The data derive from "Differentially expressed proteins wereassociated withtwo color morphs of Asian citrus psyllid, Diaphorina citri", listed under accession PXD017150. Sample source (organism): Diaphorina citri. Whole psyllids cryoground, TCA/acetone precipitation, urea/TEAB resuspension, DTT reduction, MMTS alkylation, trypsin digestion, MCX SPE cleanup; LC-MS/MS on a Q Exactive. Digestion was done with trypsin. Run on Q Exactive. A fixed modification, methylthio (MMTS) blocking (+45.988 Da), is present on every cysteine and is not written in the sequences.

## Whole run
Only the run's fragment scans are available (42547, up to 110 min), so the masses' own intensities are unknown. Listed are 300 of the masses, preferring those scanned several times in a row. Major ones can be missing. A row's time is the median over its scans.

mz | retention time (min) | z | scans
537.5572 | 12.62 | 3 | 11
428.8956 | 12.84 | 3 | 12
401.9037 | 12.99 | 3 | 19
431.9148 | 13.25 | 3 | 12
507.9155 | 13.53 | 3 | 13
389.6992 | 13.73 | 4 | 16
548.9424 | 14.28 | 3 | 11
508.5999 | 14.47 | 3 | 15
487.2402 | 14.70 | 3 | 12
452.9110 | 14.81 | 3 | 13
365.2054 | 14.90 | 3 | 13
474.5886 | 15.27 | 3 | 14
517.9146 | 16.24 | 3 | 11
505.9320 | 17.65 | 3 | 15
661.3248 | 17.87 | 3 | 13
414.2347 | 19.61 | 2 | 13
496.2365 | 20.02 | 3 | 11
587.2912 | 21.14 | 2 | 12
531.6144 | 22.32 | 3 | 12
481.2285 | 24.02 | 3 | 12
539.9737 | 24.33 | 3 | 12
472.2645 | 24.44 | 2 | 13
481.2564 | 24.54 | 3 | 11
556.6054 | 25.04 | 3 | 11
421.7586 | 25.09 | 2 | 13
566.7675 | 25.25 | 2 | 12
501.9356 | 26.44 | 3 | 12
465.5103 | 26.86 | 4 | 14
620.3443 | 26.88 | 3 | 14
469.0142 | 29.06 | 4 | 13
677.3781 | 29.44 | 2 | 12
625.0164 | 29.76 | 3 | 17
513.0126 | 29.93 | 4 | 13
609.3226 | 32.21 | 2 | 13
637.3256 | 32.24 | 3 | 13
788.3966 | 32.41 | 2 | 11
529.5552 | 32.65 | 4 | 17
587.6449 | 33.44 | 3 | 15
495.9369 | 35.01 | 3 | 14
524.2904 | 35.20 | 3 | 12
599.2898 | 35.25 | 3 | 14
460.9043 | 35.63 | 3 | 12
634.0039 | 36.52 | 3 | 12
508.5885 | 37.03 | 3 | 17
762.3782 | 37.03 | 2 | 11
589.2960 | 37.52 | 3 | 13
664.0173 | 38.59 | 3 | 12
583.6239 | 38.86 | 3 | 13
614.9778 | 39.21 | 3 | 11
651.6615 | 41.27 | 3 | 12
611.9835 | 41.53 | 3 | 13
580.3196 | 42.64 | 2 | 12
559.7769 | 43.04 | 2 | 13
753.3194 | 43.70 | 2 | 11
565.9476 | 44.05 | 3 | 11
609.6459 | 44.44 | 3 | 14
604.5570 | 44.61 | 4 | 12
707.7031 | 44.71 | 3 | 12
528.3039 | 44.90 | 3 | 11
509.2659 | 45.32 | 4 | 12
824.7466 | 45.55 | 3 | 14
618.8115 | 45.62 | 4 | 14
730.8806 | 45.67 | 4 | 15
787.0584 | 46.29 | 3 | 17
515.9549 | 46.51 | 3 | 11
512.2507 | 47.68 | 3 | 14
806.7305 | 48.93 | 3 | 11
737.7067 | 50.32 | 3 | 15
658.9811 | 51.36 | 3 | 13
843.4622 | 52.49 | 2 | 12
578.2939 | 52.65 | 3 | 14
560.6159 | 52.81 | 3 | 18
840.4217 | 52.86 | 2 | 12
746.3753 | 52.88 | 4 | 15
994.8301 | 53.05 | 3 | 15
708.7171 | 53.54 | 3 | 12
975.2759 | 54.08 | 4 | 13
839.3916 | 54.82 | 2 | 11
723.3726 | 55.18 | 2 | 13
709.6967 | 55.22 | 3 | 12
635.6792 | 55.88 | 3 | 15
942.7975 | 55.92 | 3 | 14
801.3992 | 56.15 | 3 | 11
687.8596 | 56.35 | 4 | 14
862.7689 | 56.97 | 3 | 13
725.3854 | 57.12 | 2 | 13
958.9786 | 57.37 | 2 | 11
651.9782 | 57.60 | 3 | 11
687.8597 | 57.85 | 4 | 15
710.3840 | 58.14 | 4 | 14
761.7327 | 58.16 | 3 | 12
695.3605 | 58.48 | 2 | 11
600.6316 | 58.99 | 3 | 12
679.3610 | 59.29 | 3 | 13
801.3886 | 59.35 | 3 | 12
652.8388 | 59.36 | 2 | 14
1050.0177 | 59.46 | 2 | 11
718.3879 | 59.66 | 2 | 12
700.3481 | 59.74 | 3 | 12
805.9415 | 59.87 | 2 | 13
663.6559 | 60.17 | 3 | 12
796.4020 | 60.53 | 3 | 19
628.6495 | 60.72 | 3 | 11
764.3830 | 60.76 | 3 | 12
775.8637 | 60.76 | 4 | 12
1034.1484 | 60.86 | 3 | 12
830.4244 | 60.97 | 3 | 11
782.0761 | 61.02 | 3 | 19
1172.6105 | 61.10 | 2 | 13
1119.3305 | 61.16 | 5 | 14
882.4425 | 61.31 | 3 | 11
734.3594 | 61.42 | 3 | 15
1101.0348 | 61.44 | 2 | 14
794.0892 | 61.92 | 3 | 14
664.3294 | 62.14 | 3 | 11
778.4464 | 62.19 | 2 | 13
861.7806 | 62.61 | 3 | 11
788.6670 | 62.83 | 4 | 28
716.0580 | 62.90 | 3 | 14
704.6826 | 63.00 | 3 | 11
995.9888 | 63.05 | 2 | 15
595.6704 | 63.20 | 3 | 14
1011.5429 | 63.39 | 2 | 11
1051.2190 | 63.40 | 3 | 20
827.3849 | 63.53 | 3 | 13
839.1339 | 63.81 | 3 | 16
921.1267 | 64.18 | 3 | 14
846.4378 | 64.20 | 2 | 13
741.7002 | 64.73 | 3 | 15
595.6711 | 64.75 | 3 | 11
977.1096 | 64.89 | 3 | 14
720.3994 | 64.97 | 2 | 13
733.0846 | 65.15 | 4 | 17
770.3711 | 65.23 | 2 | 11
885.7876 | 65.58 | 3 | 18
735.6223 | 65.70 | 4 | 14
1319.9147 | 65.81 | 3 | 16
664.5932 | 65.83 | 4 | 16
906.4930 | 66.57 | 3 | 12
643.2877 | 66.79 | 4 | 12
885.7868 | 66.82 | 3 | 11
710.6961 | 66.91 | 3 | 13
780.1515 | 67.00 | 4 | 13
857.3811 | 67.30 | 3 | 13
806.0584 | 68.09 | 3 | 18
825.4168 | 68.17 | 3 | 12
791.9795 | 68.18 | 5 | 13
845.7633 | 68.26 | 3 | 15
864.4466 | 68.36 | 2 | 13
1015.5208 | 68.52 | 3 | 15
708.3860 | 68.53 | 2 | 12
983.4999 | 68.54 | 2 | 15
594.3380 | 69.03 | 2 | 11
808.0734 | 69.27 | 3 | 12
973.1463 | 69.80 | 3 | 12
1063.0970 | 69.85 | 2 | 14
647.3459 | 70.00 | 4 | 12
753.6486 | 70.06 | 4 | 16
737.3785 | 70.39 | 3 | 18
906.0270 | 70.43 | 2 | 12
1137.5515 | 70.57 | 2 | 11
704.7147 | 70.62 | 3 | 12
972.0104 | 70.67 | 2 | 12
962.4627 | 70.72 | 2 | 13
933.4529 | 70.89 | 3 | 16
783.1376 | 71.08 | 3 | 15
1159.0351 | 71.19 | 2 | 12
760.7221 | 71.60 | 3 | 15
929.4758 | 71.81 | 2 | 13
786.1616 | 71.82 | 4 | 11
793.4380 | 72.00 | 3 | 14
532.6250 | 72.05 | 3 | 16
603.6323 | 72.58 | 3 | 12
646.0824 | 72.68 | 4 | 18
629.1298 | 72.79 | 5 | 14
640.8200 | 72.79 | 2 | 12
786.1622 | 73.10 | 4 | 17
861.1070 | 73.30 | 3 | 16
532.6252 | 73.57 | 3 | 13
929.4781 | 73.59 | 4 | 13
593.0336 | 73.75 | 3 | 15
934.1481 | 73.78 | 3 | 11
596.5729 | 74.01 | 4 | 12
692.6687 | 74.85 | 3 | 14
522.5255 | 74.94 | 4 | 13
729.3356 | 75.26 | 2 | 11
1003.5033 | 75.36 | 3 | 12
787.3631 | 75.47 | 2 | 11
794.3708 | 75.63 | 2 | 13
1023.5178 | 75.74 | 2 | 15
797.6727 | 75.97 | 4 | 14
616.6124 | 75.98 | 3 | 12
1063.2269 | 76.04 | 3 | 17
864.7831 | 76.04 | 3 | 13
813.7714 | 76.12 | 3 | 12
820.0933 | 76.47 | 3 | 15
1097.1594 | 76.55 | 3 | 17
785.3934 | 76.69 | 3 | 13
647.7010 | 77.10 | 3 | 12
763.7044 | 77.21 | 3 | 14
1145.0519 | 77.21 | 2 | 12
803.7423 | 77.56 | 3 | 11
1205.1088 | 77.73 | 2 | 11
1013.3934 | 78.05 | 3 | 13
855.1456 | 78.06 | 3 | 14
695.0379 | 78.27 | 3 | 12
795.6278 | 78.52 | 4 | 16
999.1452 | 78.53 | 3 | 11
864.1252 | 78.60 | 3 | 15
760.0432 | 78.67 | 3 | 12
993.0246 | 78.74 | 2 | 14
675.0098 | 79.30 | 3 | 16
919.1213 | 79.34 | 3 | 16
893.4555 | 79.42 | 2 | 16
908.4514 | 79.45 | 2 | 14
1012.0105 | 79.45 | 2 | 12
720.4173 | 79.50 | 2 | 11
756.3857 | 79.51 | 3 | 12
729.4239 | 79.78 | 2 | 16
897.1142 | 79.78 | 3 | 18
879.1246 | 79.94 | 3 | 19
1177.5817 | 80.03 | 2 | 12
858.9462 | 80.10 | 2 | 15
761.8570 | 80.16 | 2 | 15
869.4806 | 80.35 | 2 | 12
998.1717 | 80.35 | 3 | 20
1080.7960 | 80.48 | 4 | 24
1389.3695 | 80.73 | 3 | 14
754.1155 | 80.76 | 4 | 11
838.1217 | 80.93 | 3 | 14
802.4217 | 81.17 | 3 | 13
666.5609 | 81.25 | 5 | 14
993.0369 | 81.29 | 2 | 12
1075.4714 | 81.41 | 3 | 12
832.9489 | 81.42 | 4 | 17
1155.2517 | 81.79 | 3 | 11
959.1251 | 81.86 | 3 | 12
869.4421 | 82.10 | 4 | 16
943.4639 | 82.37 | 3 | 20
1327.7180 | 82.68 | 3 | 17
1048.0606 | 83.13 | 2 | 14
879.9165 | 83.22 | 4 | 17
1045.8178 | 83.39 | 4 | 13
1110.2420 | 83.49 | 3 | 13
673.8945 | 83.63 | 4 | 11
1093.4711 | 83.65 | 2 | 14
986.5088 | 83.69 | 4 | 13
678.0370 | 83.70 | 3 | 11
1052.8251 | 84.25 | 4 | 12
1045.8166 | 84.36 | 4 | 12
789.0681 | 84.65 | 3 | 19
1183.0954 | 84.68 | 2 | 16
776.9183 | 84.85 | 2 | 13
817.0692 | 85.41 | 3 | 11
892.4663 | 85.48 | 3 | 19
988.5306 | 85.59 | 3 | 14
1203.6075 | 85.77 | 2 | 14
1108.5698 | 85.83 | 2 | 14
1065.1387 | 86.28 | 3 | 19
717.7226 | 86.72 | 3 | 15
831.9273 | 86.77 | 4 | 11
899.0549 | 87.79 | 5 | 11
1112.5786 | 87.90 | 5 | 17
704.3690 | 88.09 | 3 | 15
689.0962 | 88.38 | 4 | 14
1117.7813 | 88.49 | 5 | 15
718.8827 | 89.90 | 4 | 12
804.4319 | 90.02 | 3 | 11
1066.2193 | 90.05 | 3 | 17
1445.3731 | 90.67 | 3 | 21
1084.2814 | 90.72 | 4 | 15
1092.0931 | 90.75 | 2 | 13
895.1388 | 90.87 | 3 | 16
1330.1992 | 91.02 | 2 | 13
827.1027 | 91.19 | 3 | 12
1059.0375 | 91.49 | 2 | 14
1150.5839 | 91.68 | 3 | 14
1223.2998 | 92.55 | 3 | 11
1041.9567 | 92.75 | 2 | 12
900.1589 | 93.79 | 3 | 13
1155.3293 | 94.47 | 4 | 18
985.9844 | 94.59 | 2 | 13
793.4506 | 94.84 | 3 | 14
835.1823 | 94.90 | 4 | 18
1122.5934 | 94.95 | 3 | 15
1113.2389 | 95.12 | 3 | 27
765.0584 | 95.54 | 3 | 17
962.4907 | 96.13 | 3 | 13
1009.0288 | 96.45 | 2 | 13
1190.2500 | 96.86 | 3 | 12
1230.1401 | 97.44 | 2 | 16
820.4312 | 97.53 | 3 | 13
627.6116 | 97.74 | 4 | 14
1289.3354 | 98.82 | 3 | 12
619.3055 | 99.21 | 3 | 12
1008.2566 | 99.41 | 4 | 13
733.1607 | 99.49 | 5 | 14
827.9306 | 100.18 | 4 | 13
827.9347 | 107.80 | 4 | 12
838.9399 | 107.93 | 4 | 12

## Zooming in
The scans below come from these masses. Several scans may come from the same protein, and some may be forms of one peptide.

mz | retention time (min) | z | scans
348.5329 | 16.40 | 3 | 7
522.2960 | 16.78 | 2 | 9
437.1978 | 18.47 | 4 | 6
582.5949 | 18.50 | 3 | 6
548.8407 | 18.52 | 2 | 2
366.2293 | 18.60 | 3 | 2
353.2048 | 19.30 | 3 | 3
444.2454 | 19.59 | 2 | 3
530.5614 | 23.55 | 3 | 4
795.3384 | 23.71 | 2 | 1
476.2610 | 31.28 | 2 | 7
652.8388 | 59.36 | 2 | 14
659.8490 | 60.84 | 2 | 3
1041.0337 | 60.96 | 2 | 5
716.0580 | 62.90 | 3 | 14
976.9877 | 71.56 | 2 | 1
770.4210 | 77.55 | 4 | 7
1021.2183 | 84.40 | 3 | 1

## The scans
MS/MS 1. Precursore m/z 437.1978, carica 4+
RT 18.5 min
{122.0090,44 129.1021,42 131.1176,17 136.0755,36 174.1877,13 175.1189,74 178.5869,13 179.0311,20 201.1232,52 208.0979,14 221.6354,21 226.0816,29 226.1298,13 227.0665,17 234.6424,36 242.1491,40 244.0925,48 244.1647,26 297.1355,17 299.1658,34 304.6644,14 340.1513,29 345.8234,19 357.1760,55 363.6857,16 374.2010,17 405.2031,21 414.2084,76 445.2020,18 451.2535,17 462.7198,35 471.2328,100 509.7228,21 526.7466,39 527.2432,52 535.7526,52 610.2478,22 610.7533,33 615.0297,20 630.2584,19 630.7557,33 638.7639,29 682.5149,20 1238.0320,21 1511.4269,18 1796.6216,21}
Peaks accounted for:
y(1)	175.1189
y(3)-NH3^2+	226.1298
y(3)^2+	234.6424
b(2)	242.1491
int(QD)	244.0925
y(4)^2+	299.1658
b(3)-NH3	340.1513
b(3)	357.1760
y(5)^2+	363.6857
y(6)-H2O^2+	405.2031
y(6)^2+	414.2084
y(3)-NH3	451.2535
y(7)-NH3^2+	462.7198
y(7)^2+	471.2328
y(8)-H2O^2+	526.7466
y(8)-NH3^2+	527.2432
y(8)^2+	535.7526
y(9)^2+	610.2478
y(9)^2+ isotope	610.7533
y(10)-NH3^2+	630.2584
y(10)^2+	638.7639
First choice: LQDIGCENTEEHRR
Chance of being right: 99%
From: fructose-bisphosphate aldolase (LOC103518161, A0A3Q0JFN1)

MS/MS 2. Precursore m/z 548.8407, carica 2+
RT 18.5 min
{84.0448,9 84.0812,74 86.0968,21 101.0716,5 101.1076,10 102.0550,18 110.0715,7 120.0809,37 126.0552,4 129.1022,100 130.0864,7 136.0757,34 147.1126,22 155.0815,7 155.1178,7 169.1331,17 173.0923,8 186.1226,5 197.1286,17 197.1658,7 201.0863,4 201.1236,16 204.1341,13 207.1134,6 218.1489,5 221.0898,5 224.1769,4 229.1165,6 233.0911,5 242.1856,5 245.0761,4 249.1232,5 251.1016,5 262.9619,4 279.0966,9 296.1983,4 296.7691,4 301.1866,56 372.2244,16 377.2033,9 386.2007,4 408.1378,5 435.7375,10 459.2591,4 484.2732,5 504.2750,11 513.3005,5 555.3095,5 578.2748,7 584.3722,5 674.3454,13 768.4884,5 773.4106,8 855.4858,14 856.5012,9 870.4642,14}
Peaks accounted for:
E-H2O immonium	84.0448
K-NH3 immonium	84.0812
L/I immonium	86.0968
a(1)	101.1076
E immonium	102.0550
y(1)-H2O	129.1022
y(1)-NH3	130.0864
y(1)	147.1126
y(2)-H2O	186.1226
y(2)	204.1341
b(2)-H2O	224.1769
b(2)	242.1856
b(3)-NH3	296.1983
y(3)	301.1866
y(4)	372.2244
b(5)	513.3005
y(6)	584.3722
y(9)	855.4858
First choice: KIAEAIVAPGK
Chance of being right: 99%
From: fructose-bisphosphate aldolase (LOC103518161, A0A3Q0JFN1)

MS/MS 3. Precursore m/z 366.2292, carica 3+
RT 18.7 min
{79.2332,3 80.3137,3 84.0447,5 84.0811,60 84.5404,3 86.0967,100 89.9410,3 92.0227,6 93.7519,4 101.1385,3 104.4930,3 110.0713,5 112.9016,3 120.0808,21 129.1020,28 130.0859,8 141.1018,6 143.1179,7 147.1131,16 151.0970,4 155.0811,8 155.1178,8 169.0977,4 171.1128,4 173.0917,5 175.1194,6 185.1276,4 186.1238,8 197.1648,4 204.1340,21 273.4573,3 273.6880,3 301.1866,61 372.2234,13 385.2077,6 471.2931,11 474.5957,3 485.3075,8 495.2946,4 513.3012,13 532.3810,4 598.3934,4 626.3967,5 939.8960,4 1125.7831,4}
Same neutral mass as scan 2, in a different charge state and at about the same time. The peaks in common include scan 2's b(5), y(1), y(2), y(3) and y(4).
Peaks accounted for:
E-H2O immonium	84.0447
K-NH3 immonium	84.0811
L/I immonium	86.0967
y(1)-H2O	129.1020
y(1)-NH3	130.0859
int(AP-CO)	141.1018
int(VA-CO)	143.1179
y(1)	147.1131
y(3)^2+	151.0970
int(PG)	155.0811
int(AP)	169.0977
int(VA)	171.1128
int(IA)	185.1276
y(2)-H2O	186.1238
y(2)	204.1340
y(3)	301.1866
y(4)	372.2234
int(IAEA)	385.2077
y(5)	471.2931
a(5)	485.3075
b(5)-H2O	495.2946
b(5)	513.3012
First choice: KIAEAIVAPGK
Chance of being right: 99%
From: fructose-bisphosphate aldolase (LOC103518161, A0A3Q0JFN1)

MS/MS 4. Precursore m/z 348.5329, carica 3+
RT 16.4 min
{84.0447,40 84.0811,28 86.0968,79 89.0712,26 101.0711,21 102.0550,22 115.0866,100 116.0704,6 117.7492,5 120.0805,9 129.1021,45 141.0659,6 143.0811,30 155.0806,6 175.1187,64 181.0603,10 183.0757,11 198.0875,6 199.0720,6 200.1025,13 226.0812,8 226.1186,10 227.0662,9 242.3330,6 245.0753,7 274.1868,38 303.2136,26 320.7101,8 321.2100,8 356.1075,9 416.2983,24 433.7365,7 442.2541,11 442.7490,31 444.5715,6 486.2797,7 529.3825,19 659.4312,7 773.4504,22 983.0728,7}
Peaks accounted for:
E-H2O immonium	84.0447
K-NH3 immonium	84.0811
L/I immonium	86.0968
Q immonium	101.0711
E immonium	102.0550
a(2)	115.0866
b(2)	143.0811
y(1)	175.1187
int(AQ)	200.1025
int(DE-H2O)	227.0662
int(DE)	245.0753
y(2)	303.2136
y(5)-H2O^2+	320.7101
y(3)	416.2983
y(7)-H2O^2+	442.2541
y(7)-NH3^2+	442.7490
y(4)	529.3825
y(6)	773.4504
First choice: AAQDELLKR
Chance of being right: 99%
From: fructose-bisphosphate aldolase (LOC103518161, A0A3Q0JFN1)

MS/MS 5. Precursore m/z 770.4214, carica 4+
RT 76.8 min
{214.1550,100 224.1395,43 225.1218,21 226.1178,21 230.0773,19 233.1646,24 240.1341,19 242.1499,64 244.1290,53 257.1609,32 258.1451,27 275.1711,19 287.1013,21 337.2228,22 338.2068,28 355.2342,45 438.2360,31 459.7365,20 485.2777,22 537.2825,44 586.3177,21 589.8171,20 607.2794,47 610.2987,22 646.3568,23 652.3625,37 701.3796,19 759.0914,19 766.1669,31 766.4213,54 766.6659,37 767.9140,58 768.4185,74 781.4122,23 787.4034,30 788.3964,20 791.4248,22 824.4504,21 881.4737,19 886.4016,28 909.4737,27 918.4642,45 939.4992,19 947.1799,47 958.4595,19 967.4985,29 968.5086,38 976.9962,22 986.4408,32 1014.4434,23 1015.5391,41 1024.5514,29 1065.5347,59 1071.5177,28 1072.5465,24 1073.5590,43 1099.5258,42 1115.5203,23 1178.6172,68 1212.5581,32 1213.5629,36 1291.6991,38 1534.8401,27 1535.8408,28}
Peaks accounted for:
a(2)	214.1550
b(2)-H2O	224.1395
b(2)-NH3	225.1218
int(DN)	230.0773
b(2)	242.1499
int(DK)	244.1290
y(2)-H2O	257.1609
y(2)-NH3	258.1451
y(2)	275.1711
b(3)-H2O	337.2228
b(3)-NH3	338.2068
b(3)	355.2342
y(3)	438.2360
y(7)^2+	459.7365
b(4)-NH3	485.2777
b(5)-NH3	586.3177
y(9)^2+	589.8171
y(10)^2+	646.3568
y(5)	652.3625
parent-NH3^4+	766.1669
parent-NH3^4+ isotope	766.4213
parent-NH3^4+ 2nd isotope	766.6659
y(13)^2+	767.9140
y(13)^2+ isotope	768.4185
y(6)	781.4122
b(7)-H2O	787.4034
b(7)-NH3	788.3964
y(14)^2+	824.4504
y(15)^2+	881.4737
y(7)	918.4642
y(17)^2+	967.4985
b(9)-NH3	1015.5391
y(8)	1065.5347
y(9)	1178.6172
y(10)	1291.6991
y(13)	1534.8401
y(13) isotope	1535.8408
First choice: QLLFTSDKVIGDNISGVILFHETLYQK
Chance of being right: 99%
From: fructose-bisphosphate aldolase (LOC103518161, A0A3Q0JFN1)

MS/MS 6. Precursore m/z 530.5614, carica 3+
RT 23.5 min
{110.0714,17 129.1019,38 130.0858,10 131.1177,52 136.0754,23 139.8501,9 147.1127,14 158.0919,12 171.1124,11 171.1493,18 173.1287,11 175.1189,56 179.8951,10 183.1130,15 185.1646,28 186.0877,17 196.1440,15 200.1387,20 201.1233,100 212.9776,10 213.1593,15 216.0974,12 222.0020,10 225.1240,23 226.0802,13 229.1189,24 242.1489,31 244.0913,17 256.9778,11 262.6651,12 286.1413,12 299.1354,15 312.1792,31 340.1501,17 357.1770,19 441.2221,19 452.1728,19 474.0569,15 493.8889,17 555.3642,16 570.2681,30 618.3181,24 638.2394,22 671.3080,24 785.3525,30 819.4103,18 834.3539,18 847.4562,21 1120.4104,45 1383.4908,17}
Against scan 1, this peptide measures about 156.10 Da lighter. Shared peaks include that scan's b(2), b(3) and y(1).
Peaks accounted for:
H immonium	110.0714
y(1)-NH3	158.0919
y(1)	175.1189
b(2)-NH3	225.1240
b(2)	242.1489
int(DIG)	286.1413
y(2)	312.1792
b(3)-NH3	340.1501
b(3)	357.1770
y(3)	441.2221
y(4)	570.2681
y(5)	671.3080
y(6)	785.3525
y(9)	1120.4104
First choice: LQDIGCENTEEHR
Chance of being right: 99%
From: fructose-bisphosphate aldolase (LOC103518161, A0A3Q0JFN1)

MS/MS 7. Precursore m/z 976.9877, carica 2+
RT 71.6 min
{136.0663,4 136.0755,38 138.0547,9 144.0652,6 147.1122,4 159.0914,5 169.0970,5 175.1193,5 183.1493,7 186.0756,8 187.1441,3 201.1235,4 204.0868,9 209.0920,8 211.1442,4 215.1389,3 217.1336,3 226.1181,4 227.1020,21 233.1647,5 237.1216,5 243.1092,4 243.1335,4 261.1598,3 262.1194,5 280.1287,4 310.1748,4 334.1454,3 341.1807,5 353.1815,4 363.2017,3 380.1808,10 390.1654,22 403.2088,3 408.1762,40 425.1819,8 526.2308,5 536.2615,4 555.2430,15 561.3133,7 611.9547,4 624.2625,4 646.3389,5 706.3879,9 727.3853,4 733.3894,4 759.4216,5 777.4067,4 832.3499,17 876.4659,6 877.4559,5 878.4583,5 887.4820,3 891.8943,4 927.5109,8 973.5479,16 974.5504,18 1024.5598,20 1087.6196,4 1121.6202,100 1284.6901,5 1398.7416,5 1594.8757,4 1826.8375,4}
Peaks accounted for:
Y immonium	136.0755
b(1)	144.0652
y(1)	147.1122
int(PA)	169.0970
int(EL-CO)	215.1389
b(2)-H2O	227.1020
int(EL)	243.1335
int(FN)	262.1194
int(PPPA)	363.2017
a(3)	380.1808
b(3)-H2O	390.1654
b(3)	408.1762
int(YFN)	425.1819
int(TYFN)	526.2308
b(4)	555.2430
y(10)^2+	561.3133
y(5)	646.3389
y(6)	759.4216
b(6)	832.3499
y(8)	927.5109
y(9)	1024.5598
y(10)	1121.6202
y(11)	1284.6901
y(12)	1398.7416
First choice: (+42.01)-TTYFNYPPPALQEELK
Chance of being right: 99%
From: fructose-bisphosphate aldolase (LOC103518161, A0A3Q0JFN1)

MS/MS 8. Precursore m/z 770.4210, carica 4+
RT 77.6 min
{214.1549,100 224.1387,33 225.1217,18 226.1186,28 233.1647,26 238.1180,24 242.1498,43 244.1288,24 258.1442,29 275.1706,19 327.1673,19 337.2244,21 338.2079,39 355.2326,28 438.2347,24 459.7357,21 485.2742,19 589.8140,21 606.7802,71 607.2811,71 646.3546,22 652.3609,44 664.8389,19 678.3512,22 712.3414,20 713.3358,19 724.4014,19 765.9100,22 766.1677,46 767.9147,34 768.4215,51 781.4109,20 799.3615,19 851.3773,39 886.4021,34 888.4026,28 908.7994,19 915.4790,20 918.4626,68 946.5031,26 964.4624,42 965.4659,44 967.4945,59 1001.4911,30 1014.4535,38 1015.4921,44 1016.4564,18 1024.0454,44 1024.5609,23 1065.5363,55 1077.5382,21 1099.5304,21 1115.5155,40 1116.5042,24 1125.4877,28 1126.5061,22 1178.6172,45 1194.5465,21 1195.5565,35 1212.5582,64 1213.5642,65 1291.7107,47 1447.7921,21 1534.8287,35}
The same precursor as scan 5. The peaks in common include scan 5's y(8), y(9), y(9)^2+, y(10), y(10)^2+, y(13), y(13)^2+ and y(17)^2+.
Peaks accounted for:
a(2)	214.1549
b(2)-H2O	224.1387
b(2)-NH3	225.1217
b(2)	242.1498
int(DK)	244.1288
y(2)-NH3	258.1442
y(2)	275.1706
b(3)-H2O	337.2244
b(3)-NH3	338.2079
b(3)	355.2326
y(3)	438.2347
y(7)^2+	459.7357
b(4)-NH3	485.2742
y(9)^2+	589.8140
y(10)^2+	646.3546
y(5)	652.3609
y(12)^2+	724.4014
parent-H2O^4+	765.9100
parent-NH3^4+	766.1677
y(13)^2+	767.9147
y(13)^2+ isotope	768.4215
y(6)	781.4109
y(24)^3+	908.7994
b(8)-H2O	915.4790
y(7)	918.4626
y(25)^3+	946.5031
y(17)^2+	967.4945
y(18)^2+	1024.0454
y(8)	1065.5363
y(9)	1178.6172
y(10)	1291.7107
y(12)	1447.7921
y(13)	1534.8287
First choice: QLLFTSDKVIGDNISGVILFHETLYQK
Chance of being right: 99%
From: fructose-bisphosphate aldolase (LOC103518161, A0A3Q0JFN1)

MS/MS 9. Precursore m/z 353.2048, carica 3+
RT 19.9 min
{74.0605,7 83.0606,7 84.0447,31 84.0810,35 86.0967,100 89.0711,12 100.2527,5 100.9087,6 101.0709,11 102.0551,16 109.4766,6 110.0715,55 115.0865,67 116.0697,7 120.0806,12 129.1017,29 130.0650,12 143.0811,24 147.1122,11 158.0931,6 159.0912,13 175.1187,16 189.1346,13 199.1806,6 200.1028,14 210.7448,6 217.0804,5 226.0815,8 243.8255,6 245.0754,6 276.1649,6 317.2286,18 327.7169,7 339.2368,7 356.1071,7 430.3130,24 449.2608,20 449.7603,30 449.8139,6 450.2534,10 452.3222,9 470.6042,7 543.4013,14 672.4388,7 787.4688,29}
Against scan 4, this peptide measures about 14.02 Da heavier. The peaks in common include that scan's b(2) and y(1). Shifted by that mass: scan 4's y(2) to 317.2286, y(3) to 430.3130, y(4) to 543.4013, y(6) to 787.4688.
Peaks accounted for:
E-H2O immonium	84.0447
L/I immonium	86.0967
Q immonium	101.0709
E immonium	102.0551
a(2)	115.0865
b(2)	143.0811
y(1)-NH3	158.0931
y(1)	175.1187
int(AQ)	200.1028
int(DE-CO)	217.0804
int(DE)	245.0754
y(2)	317.2286
y(5)-H2O^2+	327.7169
y(3)	430.3130
y(7)-H2O^2+	449.2608
y(4)	543.4013
y(5)	672.4388
y(6)	787.4688
First choice: AAQDELLK(+14.02)R
Chance of being right: 85%
From: fructose-bisphosphate aldolase (LOC103518161, A0A3Q0JFN1)

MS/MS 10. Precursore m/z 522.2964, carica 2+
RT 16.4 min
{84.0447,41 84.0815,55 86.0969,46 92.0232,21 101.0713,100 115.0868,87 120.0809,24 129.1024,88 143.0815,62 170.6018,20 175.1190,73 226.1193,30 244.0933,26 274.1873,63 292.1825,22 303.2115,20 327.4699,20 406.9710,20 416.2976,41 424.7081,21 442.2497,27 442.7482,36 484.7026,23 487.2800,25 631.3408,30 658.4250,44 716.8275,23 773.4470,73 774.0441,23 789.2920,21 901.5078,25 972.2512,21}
The same neutral mass as scan 4, in a different charge state and at about the same time. Recurring here: that scan's b(2), y(1), y(2), y(3) and y(6).
Peaks accounted for:
E-H2O immonium	84.0447
K-NH3 immonium	84.0815
L/I immonium	86.0969
Q immonium	101.0713
a(2)	115.0868
b(2)	143.0815
y(1)	175.1190
int(QD)	244.0933
y(2)	303.2115
y(3)	416.2976
y(7)-H2O^2+	442.2497
y(7)-NH3^2+	442.7482
y(5)	658.4250
y(6)	773.4470
y(7)	901.5078
First choice: AAQDELLKR
Chance of being right: 99%
From: fructose-bisphosphate aldolase (LOC103518161, A0A3Q0JFN1)

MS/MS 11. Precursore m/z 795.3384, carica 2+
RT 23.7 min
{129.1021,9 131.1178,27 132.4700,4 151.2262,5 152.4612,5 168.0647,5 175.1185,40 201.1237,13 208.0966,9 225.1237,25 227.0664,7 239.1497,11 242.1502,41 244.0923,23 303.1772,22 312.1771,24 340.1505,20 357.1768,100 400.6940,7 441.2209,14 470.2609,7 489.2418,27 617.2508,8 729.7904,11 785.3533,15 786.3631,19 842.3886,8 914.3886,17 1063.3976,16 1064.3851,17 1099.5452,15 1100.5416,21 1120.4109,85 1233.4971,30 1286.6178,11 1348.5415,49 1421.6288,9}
The same neutral mass as scan 6, at another charge and at about the same time. The peaks in common include that scan's b(2), b(3), y(1), y(2), y(3), y(6) and y(9).
Peaks accounted for:
y(1)	175.1185
b(2)-NH3	225.1237
b(2)	242.1502
int(QD)	244.0923
y(2)	312.1771
b(3)-NH3	340.1505
b(3)	357.1768
y(3)	441.2209
b(4)	470.2609
y(10)^2+	617.2508
y(12)-H2O^2+	729.7904
y(6)	785.3533
y(7)	914.3886
y(8)	1063.3976
y(9)	1120.4109
y(10)	1233.4971
y(11)	1348.5415
First choice: LQDIGCENTEEHR
Chance of being right: 99%
From: fructose-bisphosphate aldolase (LOC103518161, A0A3Q0JFN1)

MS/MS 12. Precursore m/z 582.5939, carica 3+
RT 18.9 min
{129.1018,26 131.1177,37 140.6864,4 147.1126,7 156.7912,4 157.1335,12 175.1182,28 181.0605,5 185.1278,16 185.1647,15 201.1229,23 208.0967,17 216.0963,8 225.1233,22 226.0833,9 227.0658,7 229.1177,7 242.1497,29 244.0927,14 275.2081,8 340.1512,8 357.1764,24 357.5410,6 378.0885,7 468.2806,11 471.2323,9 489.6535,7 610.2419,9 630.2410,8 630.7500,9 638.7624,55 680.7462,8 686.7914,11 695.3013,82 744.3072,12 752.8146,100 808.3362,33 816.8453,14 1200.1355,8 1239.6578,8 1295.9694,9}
The same neutral mass as scan 1, at another charge and at about the same time. The peaks in common include that scan's b(2), b(3), y(1), y(7)^2+, y(9)^2+ and y(10)^2+.
Peaks accounted for:
y(1)	175.1182
int(DI-CO)	201.1229
int(NT)	216.0963
b(2)-NH3	225.1233
int(DI)	229.1177
b(2)	242.1497
int(QD)	244.0927
b(3)-NH3	340.1512
b(3)	357.1764
y(3)	468.2806
y(7)^2+	471.2323
y(9)^2+	610.2419
y(10)-NH3^2+	630.2410
y(10)^2+	638.7624
y(11)-NH3^2+	686.7914
y(11)^2+	695.3013
y(12)-NH3^2+	744.3072
y(12)^2+	752.8146
y(13)-NH3^2+	808.3362
y(13)^2+	816.8453
First choice: LQDIGCENTEEHRR
Chance of being right: 99%
From: fructose-bisphosphate aldolase (LOC103518161, A0A3Q0JFN1)

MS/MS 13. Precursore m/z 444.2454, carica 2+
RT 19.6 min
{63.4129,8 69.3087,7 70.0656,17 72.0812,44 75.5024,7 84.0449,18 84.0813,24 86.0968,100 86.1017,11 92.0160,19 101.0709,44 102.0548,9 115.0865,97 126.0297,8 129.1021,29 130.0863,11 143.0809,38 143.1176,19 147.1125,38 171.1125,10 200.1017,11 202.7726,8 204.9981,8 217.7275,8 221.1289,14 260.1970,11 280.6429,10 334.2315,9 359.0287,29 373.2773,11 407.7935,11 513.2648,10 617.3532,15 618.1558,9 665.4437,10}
Against scan 4, the neutral mass is about 156.10 Da lighter. The peaks in common include that scan's b(2). Shifted by that mass: scan 4's y(2) to 147.1125 (y(1) here), y(3) to 260.1970 (y(2) here), y(4) to 373.2773 (y(3) here), y(6) to 617.3532 (y(5) here).
Peaks accounted for:
E-H2O immonium	84.0449
K-NH3 immonium	84.0813
L/I immonium	86.0968
Q immonium	101.0709
E immonium	102.0548
a(2)	115.0865
y(1)-H2O	129.1021
y(1)-NH3	130.0863
b(2)	143.0809
y(1)	147.1125
int(AQ)	200.1017
y(2)	260.1970
y(3)	373.2773
y(5)	617.3532
First choice: AAQDELLK
Chance of being right: 99%
From: fructose-bisphosphate aldolase (LOC103518161, A0A3Q0JFN1)

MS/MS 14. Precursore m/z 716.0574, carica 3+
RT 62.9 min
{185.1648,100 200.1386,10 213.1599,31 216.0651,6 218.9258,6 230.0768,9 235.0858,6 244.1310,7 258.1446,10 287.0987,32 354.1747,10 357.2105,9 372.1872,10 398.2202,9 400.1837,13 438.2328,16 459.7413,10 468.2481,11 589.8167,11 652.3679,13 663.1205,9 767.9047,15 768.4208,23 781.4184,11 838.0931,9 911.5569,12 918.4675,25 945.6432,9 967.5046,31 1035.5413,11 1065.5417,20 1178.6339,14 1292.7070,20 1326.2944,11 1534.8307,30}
Relative to scan 8, this peptide measures about 932.50 Da lighter. The peaks in common include scan 8's y(7), y(7)^2+, y(8), y(9), y(9)^2+, y(13), y(13)^2+ and y(17)^2+.
Peaks accounted for:
a(2)	185.1648
b(2)	213.1599
int(DN)	230.0768
int(SGV)	244.1310
y(2)-NH3	258.1446
int(GDN)	287.0987
int(NISG)	372.1872
int(LFH)	398.2202
int(IGDN)	400.1837
y(3)	438.2328
y(7)^2+	459.7413
y(9)^2+	589.8167
y(5)	652.3679
y(13)^2+	767.9047
y(6)	781.4184
y(7)	918.4675
y(17)^2+	967.5046
y(8)	1065.5417
y(9)	1178.6339
y(13)	1534.8307
First choice: VIGDNISGVILFHETLYQK
Chance of being right: 90%
From: fructose-bisphosphate aldolase (LOC103518161, A0A3Q0JFN1)

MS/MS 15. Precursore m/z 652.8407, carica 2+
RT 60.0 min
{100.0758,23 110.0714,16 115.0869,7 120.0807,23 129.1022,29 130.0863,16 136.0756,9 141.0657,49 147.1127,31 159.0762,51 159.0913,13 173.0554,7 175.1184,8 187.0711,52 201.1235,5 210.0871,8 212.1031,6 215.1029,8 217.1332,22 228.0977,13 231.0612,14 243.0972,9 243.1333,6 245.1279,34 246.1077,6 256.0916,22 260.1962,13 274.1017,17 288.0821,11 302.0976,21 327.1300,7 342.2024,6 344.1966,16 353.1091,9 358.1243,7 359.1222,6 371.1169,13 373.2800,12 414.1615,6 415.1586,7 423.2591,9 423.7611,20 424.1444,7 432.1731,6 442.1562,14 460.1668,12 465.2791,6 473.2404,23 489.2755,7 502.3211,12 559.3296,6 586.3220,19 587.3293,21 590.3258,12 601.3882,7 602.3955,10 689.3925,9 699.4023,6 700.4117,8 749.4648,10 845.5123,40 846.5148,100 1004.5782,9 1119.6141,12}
Peaks accounted for:
F immonium	120.0807
y(1)-H2O	129.1022
y(1)-NH3	130.0863
y(1)	147.1127
a(2)	159.0762
b(2)	187.0711
y(2)	260.1962
a(3)	274.1017
int(DDG)	288.0821
b(3)	302.0976
int(VEL)	342.2024
int(PFV)	344.1966
b(4)	359.1222
y(3)	373.2800
y(7)^2+	423.2591
a(5)	432.1731
b(5)-H2O	442.1562
b(5)	460.1668
int(PFVE)	473.2404
y(4)	502.3211
int(PFVEL)	586.3220
y(5)	601.3882
int(PFVELL)	699.4023
y(7)	845.5123
First choice: ADDGTPFVELLK
Chance of being right: 99%
From: fructose-bisphosphate aldolase (LOC103518161, A0A3Q0JFN1)

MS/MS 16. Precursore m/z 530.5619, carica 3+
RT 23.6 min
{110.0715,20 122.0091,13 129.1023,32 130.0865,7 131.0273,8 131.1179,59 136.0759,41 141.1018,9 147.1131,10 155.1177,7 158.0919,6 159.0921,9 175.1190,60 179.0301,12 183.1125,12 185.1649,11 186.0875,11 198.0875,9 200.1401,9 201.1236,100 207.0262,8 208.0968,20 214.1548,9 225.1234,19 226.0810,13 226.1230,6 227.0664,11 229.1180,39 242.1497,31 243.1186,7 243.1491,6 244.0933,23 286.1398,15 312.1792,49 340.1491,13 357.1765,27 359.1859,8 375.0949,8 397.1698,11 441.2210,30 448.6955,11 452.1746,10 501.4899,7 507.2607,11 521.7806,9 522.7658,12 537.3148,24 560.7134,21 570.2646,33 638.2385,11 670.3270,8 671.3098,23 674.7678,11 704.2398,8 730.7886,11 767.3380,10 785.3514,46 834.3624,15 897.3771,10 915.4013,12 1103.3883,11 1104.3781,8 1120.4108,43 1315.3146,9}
Same precursor as scan 6 and at about the same time. Recurring here: that scan's b(3), y(1), y(2), y(3), y(4), y(5), y(6) and y(9).
Peaks accounted for:
H immonium	110.0715
y(1)-NH3	158.0919
y(1)	175.1190
int(GC-CO)	179.0301
int(DI-CO)	201.1236
int(GC)	207.0262
a(2)	214.1548
b(2)-NH3	225.1234
int(DI)	229.1180
b(2)	242.1497
int(QD)	244.0933
int(DIG)	286.1398
y(2)	312.1792
b(3)-NH3	340.1491
b(3)	357.1765
y(3)	441.2210
y(7)-H2O^2+	448.6955
y(9)^2+	560.7134
y(4)	570.2646
y(5)	671.3098
y(11)^2+	674.7678
y(6)-H2O	767.3380
y(6)	785.3514
y(7)-NH3	897.3771
y(9)-NH3	1103.3883
y(9)	1120.4108
First choice: LQDIGCENTEEHR
Chance of being right: 99%
From: fructose-bisphosphate aldolase (LOC103518161, A0A3Q0JFN1)

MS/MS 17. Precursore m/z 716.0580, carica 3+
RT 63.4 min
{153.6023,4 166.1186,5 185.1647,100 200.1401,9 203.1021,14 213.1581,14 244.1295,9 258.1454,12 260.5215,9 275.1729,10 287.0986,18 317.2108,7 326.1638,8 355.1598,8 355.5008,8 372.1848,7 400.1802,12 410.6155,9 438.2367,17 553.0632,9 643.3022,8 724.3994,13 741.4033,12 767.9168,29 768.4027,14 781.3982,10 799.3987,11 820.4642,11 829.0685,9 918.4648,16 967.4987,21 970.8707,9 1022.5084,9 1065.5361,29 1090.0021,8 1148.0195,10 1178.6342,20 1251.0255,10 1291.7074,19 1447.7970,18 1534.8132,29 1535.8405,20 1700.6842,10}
Same precursor as scan 14. The peaks in common include scan 14's b(2), y(3), y(7), y(8), y(9), y(13), y(13)^2+ and y(17)^2+.
Peaks accounted for:
a(2)	185.1647
b(2)	213.1581
int(SGV)	244.1295
y(2)-NH3	258.1454
y(2)	275.1729
int(GDN)	287.0986
int(NISG)	372.1848
int(IGDN)	400.1802
y(3)	438.2367
y(12)^2+	724.3994
y(13)^2+	767.9168
y(6)	781.3982
y(7)	918.4648
y(17)^2+	967.4987
y(8)	1065.5361
y(9)	1178.6342
y(10)	1291.7074
y(12)	1447.7970
y(13)	1534.8132
First choice: VIGDNISGVILFHETLYQK
Chance of being right: 99%
From: fructose-bisphosphate aldolase (LOC103518161, A0A3Q0JFN1)

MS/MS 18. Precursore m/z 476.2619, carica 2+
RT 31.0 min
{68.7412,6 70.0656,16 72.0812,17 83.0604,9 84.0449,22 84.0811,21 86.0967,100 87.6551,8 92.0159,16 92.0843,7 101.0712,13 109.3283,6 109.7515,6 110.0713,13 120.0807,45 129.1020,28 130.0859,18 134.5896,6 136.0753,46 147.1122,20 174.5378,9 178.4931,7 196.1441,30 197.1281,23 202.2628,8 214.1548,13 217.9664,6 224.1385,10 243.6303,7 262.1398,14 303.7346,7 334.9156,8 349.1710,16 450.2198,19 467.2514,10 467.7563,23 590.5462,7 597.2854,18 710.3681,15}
Peaks accounted for:
Q-NH3 immonium	84.0449
K-NH3 immonium	84.0811
L/I immonium	86.0967
a(1)	101.0712
F immonium	120.0807
y(1)-H2O	129.1020
y(1)-NH3	130.0859
y(1)	147.1122
a(2)	214.1548
b(2)-H2O	224.1385
y(2)	262.1398
y(3)	349.1710
y(4)	450.2198
parent-H2O^2+	467.2514
y(5)	597.2854
y(6)	710.3681
First choice: QLLFTSDK
Chance of being right: 99%
From: fructose-bisphosphate aldolase (LOC103518161, A0A3Q0JFN1)

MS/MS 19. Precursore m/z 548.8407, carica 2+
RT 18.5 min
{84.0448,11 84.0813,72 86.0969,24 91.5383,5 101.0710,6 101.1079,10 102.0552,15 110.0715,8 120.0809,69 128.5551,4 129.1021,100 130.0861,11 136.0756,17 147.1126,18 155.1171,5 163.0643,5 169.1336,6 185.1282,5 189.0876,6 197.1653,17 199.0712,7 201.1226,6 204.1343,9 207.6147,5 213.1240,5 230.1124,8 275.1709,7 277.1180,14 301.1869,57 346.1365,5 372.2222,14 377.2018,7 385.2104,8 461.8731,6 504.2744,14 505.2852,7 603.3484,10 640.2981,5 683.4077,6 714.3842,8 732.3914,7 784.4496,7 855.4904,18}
The same precursor as scan 2 and at about the same time. The peaks in common include scan 2's y(1), y(2), y(3), y(4) and y(9).
Peaks accounted for:
E-H2O immonium	84.0448
K-NH3 immonium	84.0813
L/I immonium	86.0969
a(1)	101.1079
E immonium	102.0552
y(1)-H2O	129.1021
y(1)-NH3	130.0861
y(1)	147.1126
y(2)	204.1343
y(3)	301.1869
y(4)	372.2222
int(IAEA)	385.2104
y(8)	784.4496
y(9)	855.4904
First choice: KIAEAIVAPGK
Chance of being right: 99%
From: fructose-bisphosphate aldolase (LOC103518161, A0A3Q0JFN1)

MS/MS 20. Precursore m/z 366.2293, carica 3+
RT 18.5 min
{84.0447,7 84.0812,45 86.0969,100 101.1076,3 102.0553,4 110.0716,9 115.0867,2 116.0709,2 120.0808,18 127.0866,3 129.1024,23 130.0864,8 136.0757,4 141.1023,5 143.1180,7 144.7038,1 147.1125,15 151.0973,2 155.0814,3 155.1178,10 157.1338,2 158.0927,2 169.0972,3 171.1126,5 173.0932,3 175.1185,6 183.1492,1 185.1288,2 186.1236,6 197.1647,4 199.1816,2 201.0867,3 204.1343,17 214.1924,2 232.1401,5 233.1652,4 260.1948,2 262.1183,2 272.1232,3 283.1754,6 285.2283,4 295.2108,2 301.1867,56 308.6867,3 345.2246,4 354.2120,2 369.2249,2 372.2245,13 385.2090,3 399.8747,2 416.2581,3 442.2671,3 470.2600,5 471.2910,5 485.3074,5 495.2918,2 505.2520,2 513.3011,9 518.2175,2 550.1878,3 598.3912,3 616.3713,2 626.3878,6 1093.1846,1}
The same precursor as scan 3 and at about the same time. The peaks in common include that scan's b(5), y(1), y(2), y(3), y(3)^2+, y(4) and y(5).
Peaks accounted for:
E-H2O immonium	84.0447
K-NH3 immonium	84.0812
L/I immonium	86.0969
a(1)	101.1076
E immonium	102.0553
int(PG-CO)	127.0866
y(1)-H2O	129.1024
y(1)-NH3	130.0864
int(AP-CO)	141.1023
int(VA-CO)	143.1180
y(1)	147.1125
y(3)^2+	151.0973
int(PG)	155.0814
int(IA-CO)	157.1338
int(AP)	169.0972
int(VA)	171.1126
int(AE-CO)	173.0932
int(IA)	185.1288
y(2)-H2O	186.1236
int(AE)	201.0867
y(2)	204.1343
a(2)	214.1924
int(AEA)	272.1232
y(3)-H2O	283.1754
a(3)	285.2283
b(3)-H2O	295.2108
y(3)	301.1867
y(4)-H2O	354.2120
y(4)	372.2245
int(IAEA)	385.2090
b(4)	442.2671
y(5)	471.2910
a(5)	485.3074
b(5)-H2O	495.2918
b(5)	513.3011
a(6)	598.3912
b(6)	626.3878
First choice: KIAEAIVAPGK
Chance of being right: 99%
From: fructose-bisphosphate aldolase (LOC103518161, A0A3Q0JFN1)

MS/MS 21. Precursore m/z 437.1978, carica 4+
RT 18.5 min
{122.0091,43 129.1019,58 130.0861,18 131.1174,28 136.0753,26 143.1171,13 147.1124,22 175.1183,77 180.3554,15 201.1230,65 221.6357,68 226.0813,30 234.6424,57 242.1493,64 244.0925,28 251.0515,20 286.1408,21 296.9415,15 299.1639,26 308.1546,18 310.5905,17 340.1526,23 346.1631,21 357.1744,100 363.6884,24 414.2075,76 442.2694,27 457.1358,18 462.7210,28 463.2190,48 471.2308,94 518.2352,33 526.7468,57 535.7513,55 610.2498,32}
The same precursor as scan 1 and at about the same time. Recurring here: that scan's y(1), y(3)^2+, y(4)^2+, y(5)^2+, y(6)^2+, y(7)^2+, y(8)^2+ and y(9)^2+.
Peaks accounted for:
y(1)	175.1183
y(3)^2+	234.6424
b(2)	242.1493
int(QD)	244.0925
int(DIG)	286.1408
y(4)^2+	299.1639
b(3)-NH3	340.1526
b(3)	357.1744
y(5)^2+	363.6884
y(6)^2+	414.2075
y(7)-NH3^2+	462.7210
y(7)^2+	471.2308
y(8)-H2O^2+	526.7468
y(8)^2+	535.7513
y(9)^2+	610.2498
First choice: LQDIGCENTEEHRR
Chance of being right: 99%
From: fructose-bisphosphate aldolase (LOC103518161, A0A3Q0JFN1)

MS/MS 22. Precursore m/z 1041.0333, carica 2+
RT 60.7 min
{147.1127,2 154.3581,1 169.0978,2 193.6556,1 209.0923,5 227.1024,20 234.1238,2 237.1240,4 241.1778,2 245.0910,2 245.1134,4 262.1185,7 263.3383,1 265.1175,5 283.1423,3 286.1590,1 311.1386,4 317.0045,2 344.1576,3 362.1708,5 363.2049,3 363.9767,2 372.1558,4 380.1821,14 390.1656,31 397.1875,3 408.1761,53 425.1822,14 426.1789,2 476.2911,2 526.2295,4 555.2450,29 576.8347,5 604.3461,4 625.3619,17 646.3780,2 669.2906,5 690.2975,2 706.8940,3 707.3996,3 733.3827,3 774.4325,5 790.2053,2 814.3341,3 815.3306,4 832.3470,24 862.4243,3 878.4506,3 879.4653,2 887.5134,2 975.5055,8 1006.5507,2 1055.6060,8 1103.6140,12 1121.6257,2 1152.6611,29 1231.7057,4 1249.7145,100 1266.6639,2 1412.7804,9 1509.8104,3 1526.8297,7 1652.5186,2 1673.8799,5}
Relative to scan 7, the neutral mass is about 128.09 Da heavier. Shared peaks include that scan's b(3), b(4), b(6) and y(1). Shifted by that mass: that scan's y(5) to 774.4325 (y(6) here), y(6) to 887.5134 (y(7) here), y(8) to 1055.6060 (y(9) here), y(9) to 1152.6611 (y(10) here), y(10) to 1249.7145 (y(11) here).
Peaks accounted for:
y(1)	147.1127
int(PA)	169.0978
b(2)-H2O	227.1024
int(FN-CO)	234.1238
int(TY-CO)	237.1240
b(2)	245.1134
int(FN)	262.1185
int(TY)	265.1175
int(YF-CO)	283.1423
int(YF)	311.1386
int(PPPA)	363.2049
a(3)	380.1821
b(3)-H2O	390.1656
b(3)	408.1761
int(YFN)	425.1822
int(TYFN)	526.2295
b(4)	555.2450
y(10)^2+	576.8347
int(PPPALQ)	604.3461
y(11)^2+	625.3619
y(5)	646.3780
b(5)	669.2906
y(12)^2+	706.8940
y(12)^2+ isotope	707.3996
y(6)	774.4325
b(6)-H2O	814.3341
b(6)-NH3	815.3306
b(6)	832.3470
y(7)	887.5134
y(9)	1055.6060
y(10)	1152.6611
y(11)-H2O	1231.7057
y(11)	1249.7145
y(12)	1412.7804
y(13)-NH3	1509.8104
y(13)	1526.8297
y(14)	1673.8799
First choice: (+42.01)-TTYFNYPPPALQEELKK
Chance of being right: 99%
From: fructose-bisphosphate aldolase (LOC103518161, A0A3Q0JFN1)

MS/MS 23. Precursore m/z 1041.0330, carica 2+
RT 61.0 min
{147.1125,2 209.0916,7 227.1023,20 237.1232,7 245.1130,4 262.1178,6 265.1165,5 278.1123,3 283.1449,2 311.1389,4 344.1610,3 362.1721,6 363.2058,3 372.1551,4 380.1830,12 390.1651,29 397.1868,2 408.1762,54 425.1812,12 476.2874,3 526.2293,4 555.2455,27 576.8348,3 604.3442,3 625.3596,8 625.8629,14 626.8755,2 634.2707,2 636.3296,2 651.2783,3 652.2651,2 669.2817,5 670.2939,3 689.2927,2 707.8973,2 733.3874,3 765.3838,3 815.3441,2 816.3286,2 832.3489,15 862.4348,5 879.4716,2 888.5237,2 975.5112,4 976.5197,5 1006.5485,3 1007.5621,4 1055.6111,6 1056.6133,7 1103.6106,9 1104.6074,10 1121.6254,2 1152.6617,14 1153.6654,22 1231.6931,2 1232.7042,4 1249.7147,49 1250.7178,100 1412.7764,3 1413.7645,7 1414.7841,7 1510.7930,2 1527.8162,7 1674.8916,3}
Same precursor as scan 22 and at about the same time. The peaks in common include that scan's b(6), y(1), y(9), y(10), y(10)^2+, y(11), y(11)^2+ and y(12).
Peaks accounted for:
y(1)	147.1125
b(2)-H2O	227.1023
int(TY-CO)	237.1232
b(2)	245.1130
int(FN)	262.1178
int(TY)	265.1165
int(NY)	278.1123
int(YF-CO)	283.1449
int(YF)	311.1389
a(3)	380.1830
b(3)-H2O	390.1651
b(3)	408.1762
int(YFN)	425.1812
int(PPPAL)	476.2874
int(TYFN)	526.2293
b(4)	555.2455
y(10)^2+	576.8348
int(PPPALQ)	604.3442
y(11)^2+	625.3596
b(5)-H2O	651.2783
b(5)-NH3	652.2651
b(5)	669.2817
b(6)	832.3489
y(9)	1055.6111
y(9) isotope	1056.6133
y(10)	1152.6617
y(11)-H2O	1231.6931
y(11)	1249.7147
y(12)	1412.7764
First choice: (+42.01)-TTYFNYPPPALQEELKK
Chance of being right: 99%
From: fructose-bisphosphate aldolase (LOC103518161, A0A3Q0JFN1)

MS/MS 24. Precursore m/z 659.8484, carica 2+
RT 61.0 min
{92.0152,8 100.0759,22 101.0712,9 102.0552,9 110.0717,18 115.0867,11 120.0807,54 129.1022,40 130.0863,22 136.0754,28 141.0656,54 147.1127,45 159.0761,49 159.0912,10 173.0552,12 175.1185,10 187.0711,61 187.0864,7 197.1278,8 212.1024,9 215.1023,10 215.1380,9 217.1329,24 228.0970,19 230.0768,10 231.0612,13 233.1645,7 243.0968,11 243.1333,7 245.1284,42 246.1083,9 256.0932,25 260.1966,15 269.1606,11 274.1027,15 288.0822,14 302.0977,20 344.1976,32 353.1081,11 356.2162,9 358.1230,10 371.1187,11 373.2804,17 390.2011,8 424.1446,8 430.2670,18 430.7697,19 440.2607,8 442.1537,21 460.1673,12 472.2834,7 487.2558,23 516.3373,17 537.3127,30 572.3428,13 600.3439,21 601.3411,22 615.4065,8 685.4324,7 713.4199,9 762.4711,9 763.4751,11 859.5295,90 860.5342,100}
Compared with scan 15, this peptide measures about 14.02 Da heavier. Shared peaks include that scan's b(2), b(3), b(5), y(1), y(2) and y(3). Moved by the same mass, divided by the ion's charge: scan 15's y(4) to 516.3373, y(5) to 615.4065, y(7) to 859.5295, y(7)^2+ to 430.2670.
Peaks accounted for:
F immonium	120.0807
y(1)-H2O	129.1022
y(1)-NH3	130.0863
y(1)	147.1127
a(2)	159.0761
b(2)	187.0711
y(2)	260.1966
a(3)	274.1027
int(DDG)	288.0822
b(3)	302.0977
int(PFV)	344.1976
int(VE(+14.02)L)	356.2162
y(3)	373.2804
int(FVE(+14.02))	390.2011
y(7)^2+	430.2670
y(7)^2+ isotope	430.7697
b(5)-H2O	442.1537
b(5)	460.1673
int(PFVE(+14.02))	487.2558
y(4)	516.3373
y(5)	615.4065
int(PFVE(+14.02)LL)	713.4199
y(6)	762.4711
y(7)	859.5295
First choice: ADDGTPFVE(+14.02)LLK
Chance of being right: 90%
From: fructose-bisphosphate aldolase (LOC103518161, A0A3Q0JFN1)

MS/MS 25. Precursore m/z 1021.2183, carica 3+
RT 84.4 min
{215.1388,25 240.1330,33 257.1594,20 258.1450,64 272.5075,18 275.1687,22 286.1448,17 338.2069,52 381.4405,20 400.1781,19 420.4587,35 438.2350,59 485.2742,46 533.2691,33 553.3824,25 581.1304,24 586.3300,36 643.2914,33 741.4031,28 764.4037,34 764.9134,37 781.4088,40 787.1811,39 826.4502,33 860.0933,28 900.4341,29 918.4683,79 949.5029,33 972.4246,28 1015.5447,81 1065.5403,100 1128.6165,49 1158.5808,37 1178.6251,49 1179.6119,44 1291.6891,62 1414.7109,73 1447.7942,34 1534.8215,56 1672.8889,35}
Relative to scan 8, this peptide measures about 17.02 Da lighter. Shared peaks include that scan's y(3), y(6), y(7), y(8), y(9), y(10), y(12) and y(13). Moved by the same mass: that scan's b(3) to 338.2069.
Peaks accounted for:
int(TL)	215.1388
y(2)-H2O	257.1594
y(2)-NH3	258.1450
y(2)	275.1687
b(3)	338.2069
y(3)	438.2350
b(4)	485.2742
y(8)^2+	533.2691
b(5)	586.3300
b(14)^2+	764.4037
y(6)	781.4088
y(7)	918.4683
b(9)	1015.5447
y(8)	1065.5403
b(10)	1128.6165
y(9)	1178.6251
y(10)	1291.6891
b(13)	1414.7109
y(12)	1447.7942
y(13)	1534.8215
First choice: (-17.03)-QLLFTSDKVIGDNISGVILFHETLYQK
Chance of being right: 99%
From: fructose-bisphosphate aldolase (LOC103518161, A0A3Q0JFN1)

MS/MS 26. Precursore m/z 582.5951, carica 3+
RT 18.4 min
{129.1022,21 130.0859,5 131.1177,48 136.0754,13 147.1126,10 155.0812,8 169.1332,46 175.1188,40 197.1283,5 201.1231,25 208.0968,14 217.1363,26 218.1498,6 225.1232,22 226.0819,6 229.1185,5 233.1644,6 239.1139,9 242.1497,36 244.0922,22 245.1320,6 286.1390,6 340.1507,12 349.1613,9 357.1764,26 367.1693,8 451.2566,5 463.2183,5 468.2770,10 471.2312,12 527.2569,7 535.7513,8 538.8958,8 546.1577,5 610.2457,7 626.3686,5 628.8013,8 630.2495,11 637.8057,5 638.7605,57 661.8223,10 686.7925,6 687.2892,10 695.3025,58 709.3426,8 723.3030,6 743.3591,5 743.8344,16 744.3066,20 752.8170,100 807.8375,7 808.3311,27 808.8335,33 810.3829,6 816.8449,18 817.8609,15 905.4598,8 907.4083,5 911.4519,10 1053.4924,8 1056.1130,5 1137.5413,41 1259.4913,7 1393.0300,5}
The same neutral mass as scan 1, in a different charge state and at about the same time. Recurring here: scan 1's b(2), b(3), y(1), y(7)^2+, y(8)^2+, y(9)^2+ and y(10)^2+.
Peaks accounted for:
y(1)	175.1188
int(DI-CO)	201.1231
b(2)-NH3	225.1232
int(DI)	229.1185
b(2)	242.1497
int(QD)	244.0922
int(DIG)	286.1390
b(3)-NH3	340.1507
b(3)	357.1764
y(3)-NH3	451.2566
y(3)	468.2770
y(7)^2+	471.2312
y(8)^2+	535.7513
y(9)^2+	610.2457
y(10)-NH3^2+	630.2495
y(10)^2+	638.7605
y(11)-NH3^2+	686.7925
y(11)-NH3^2+ isotope	687.2892
y(11)^2+	695.3025
y(5)-NH3	709.3426
y(12)-NH3^2+	744.3066
y(12)^2+	752.8170
y(13)-H2O^2+	807.8375
y(13)-NH3^2+	808.3311
y(13)-NH3^2+ isotope	808.8335
y(6)-NH3	810.3829
y(13)^2+	816.8449
y(10)-NH3	1259.4913
First choice: LQDIGCENTEEHRR
Chance of being right: 99%
From: fructose-bisphosphate aldolase (LOC103518161, A0A3Q0JFN1)

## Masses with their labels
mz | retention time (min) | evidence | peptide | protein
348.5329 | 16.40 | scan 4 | AAQDELLKR | fructose-bisphosphate aldolase (A0A3Q0JFN1)
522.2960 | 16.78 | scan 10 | AAQDELLKR | fructose-bisphosphate aldolase (A0A3Q0JFN1)
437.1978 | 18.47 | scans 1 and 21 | LQDIGCENTEEHRR | fructose-bisphosphate aldolase (A0A3Q0JFN1)
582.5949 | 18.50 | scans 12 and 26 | LQDIGCENTEEHRR | fructose-bisphosphate aldolase (A0A3Q0JFN1)
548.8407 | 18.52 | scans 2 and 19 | KIAEAIVAPGK | fructose-bisphosphate aldolase (A0A3Q0JFN1)
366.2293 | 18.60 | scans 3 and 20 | KIAEAIVAPGK | fructose-bisphosphate aldolase (A0A3Q0JFN1)
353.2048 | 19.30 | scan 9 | AAQDELLK(+14.02)R | fructose-bisphosphate aldolase (A0A3Q0JFN1)
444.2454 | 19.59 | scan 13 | AAQDELLK | fructose-bisphosphate aldolase (A0A3Q0JFN1)
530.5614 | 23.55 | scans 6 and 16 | LQDIGCENTEEHR | fructose-bisphosphate aldolase (A0A3Q0JFN1)
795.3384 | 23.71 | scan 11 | LQDIGCENTEEHR | fructose-bisphosphate aldolase (A0A3Q0JFN1)
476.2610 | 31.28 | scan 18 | QLLFTSDK | fructose-bisphosphate aldolase (A0A3Q0JFN1)
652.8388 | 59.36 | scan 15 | ADDGTPFVELLK | fructose-bisphosphate aldolase (A0A3Q0JFN1)
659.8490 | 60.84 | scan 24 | ADDGTPFVE(+14.02)LLK | fructose-bisphosphate aldolase (A0A3Q0JFN1)
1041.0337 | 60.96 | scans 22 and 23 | (+42.01)-TTYFNYPPPALQEELKK | fructose-bisphosphate aldolase (A0A3Q0JFN1)
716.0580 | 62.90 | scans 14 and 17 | VIGDNISGVILFHETLYQK | fructose-bisphosphate aldolase (A0A3Q0JFN1)
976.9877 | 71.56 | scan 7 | (+42.01)-TTYFNYPPPALQEELK | fructose-bisphosphate aldolase (A0A3Q0JFN1)
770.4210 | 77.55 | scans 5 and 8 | QLLFTSDKVIGDNISGVILFHETLYQK | fructose-bisphosphate aldolase (A0A3Q0JFN1)
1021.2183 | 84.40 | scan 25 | (-17.03)-QLLFTSDKVIGDNISGVILFHETLYQK | fructose-bisphosphate aldolase (A0A3Q0JFN1)

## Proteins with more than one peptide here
- Scans 1, 2, 3, 4, 5, 6, 7, 8, 9, 10, 11, 12, 13, 14, 15, 16, 17, 18, 19, 20, 21, 22, 23, 24, 25 and 26: 11 peptides of fructose-bisphosphate aldolase (LOC103518161, A0A3Q0JFN1). These scans cover residues 2-28, 44-57, 61-99 and 178-186 of its 273 residues.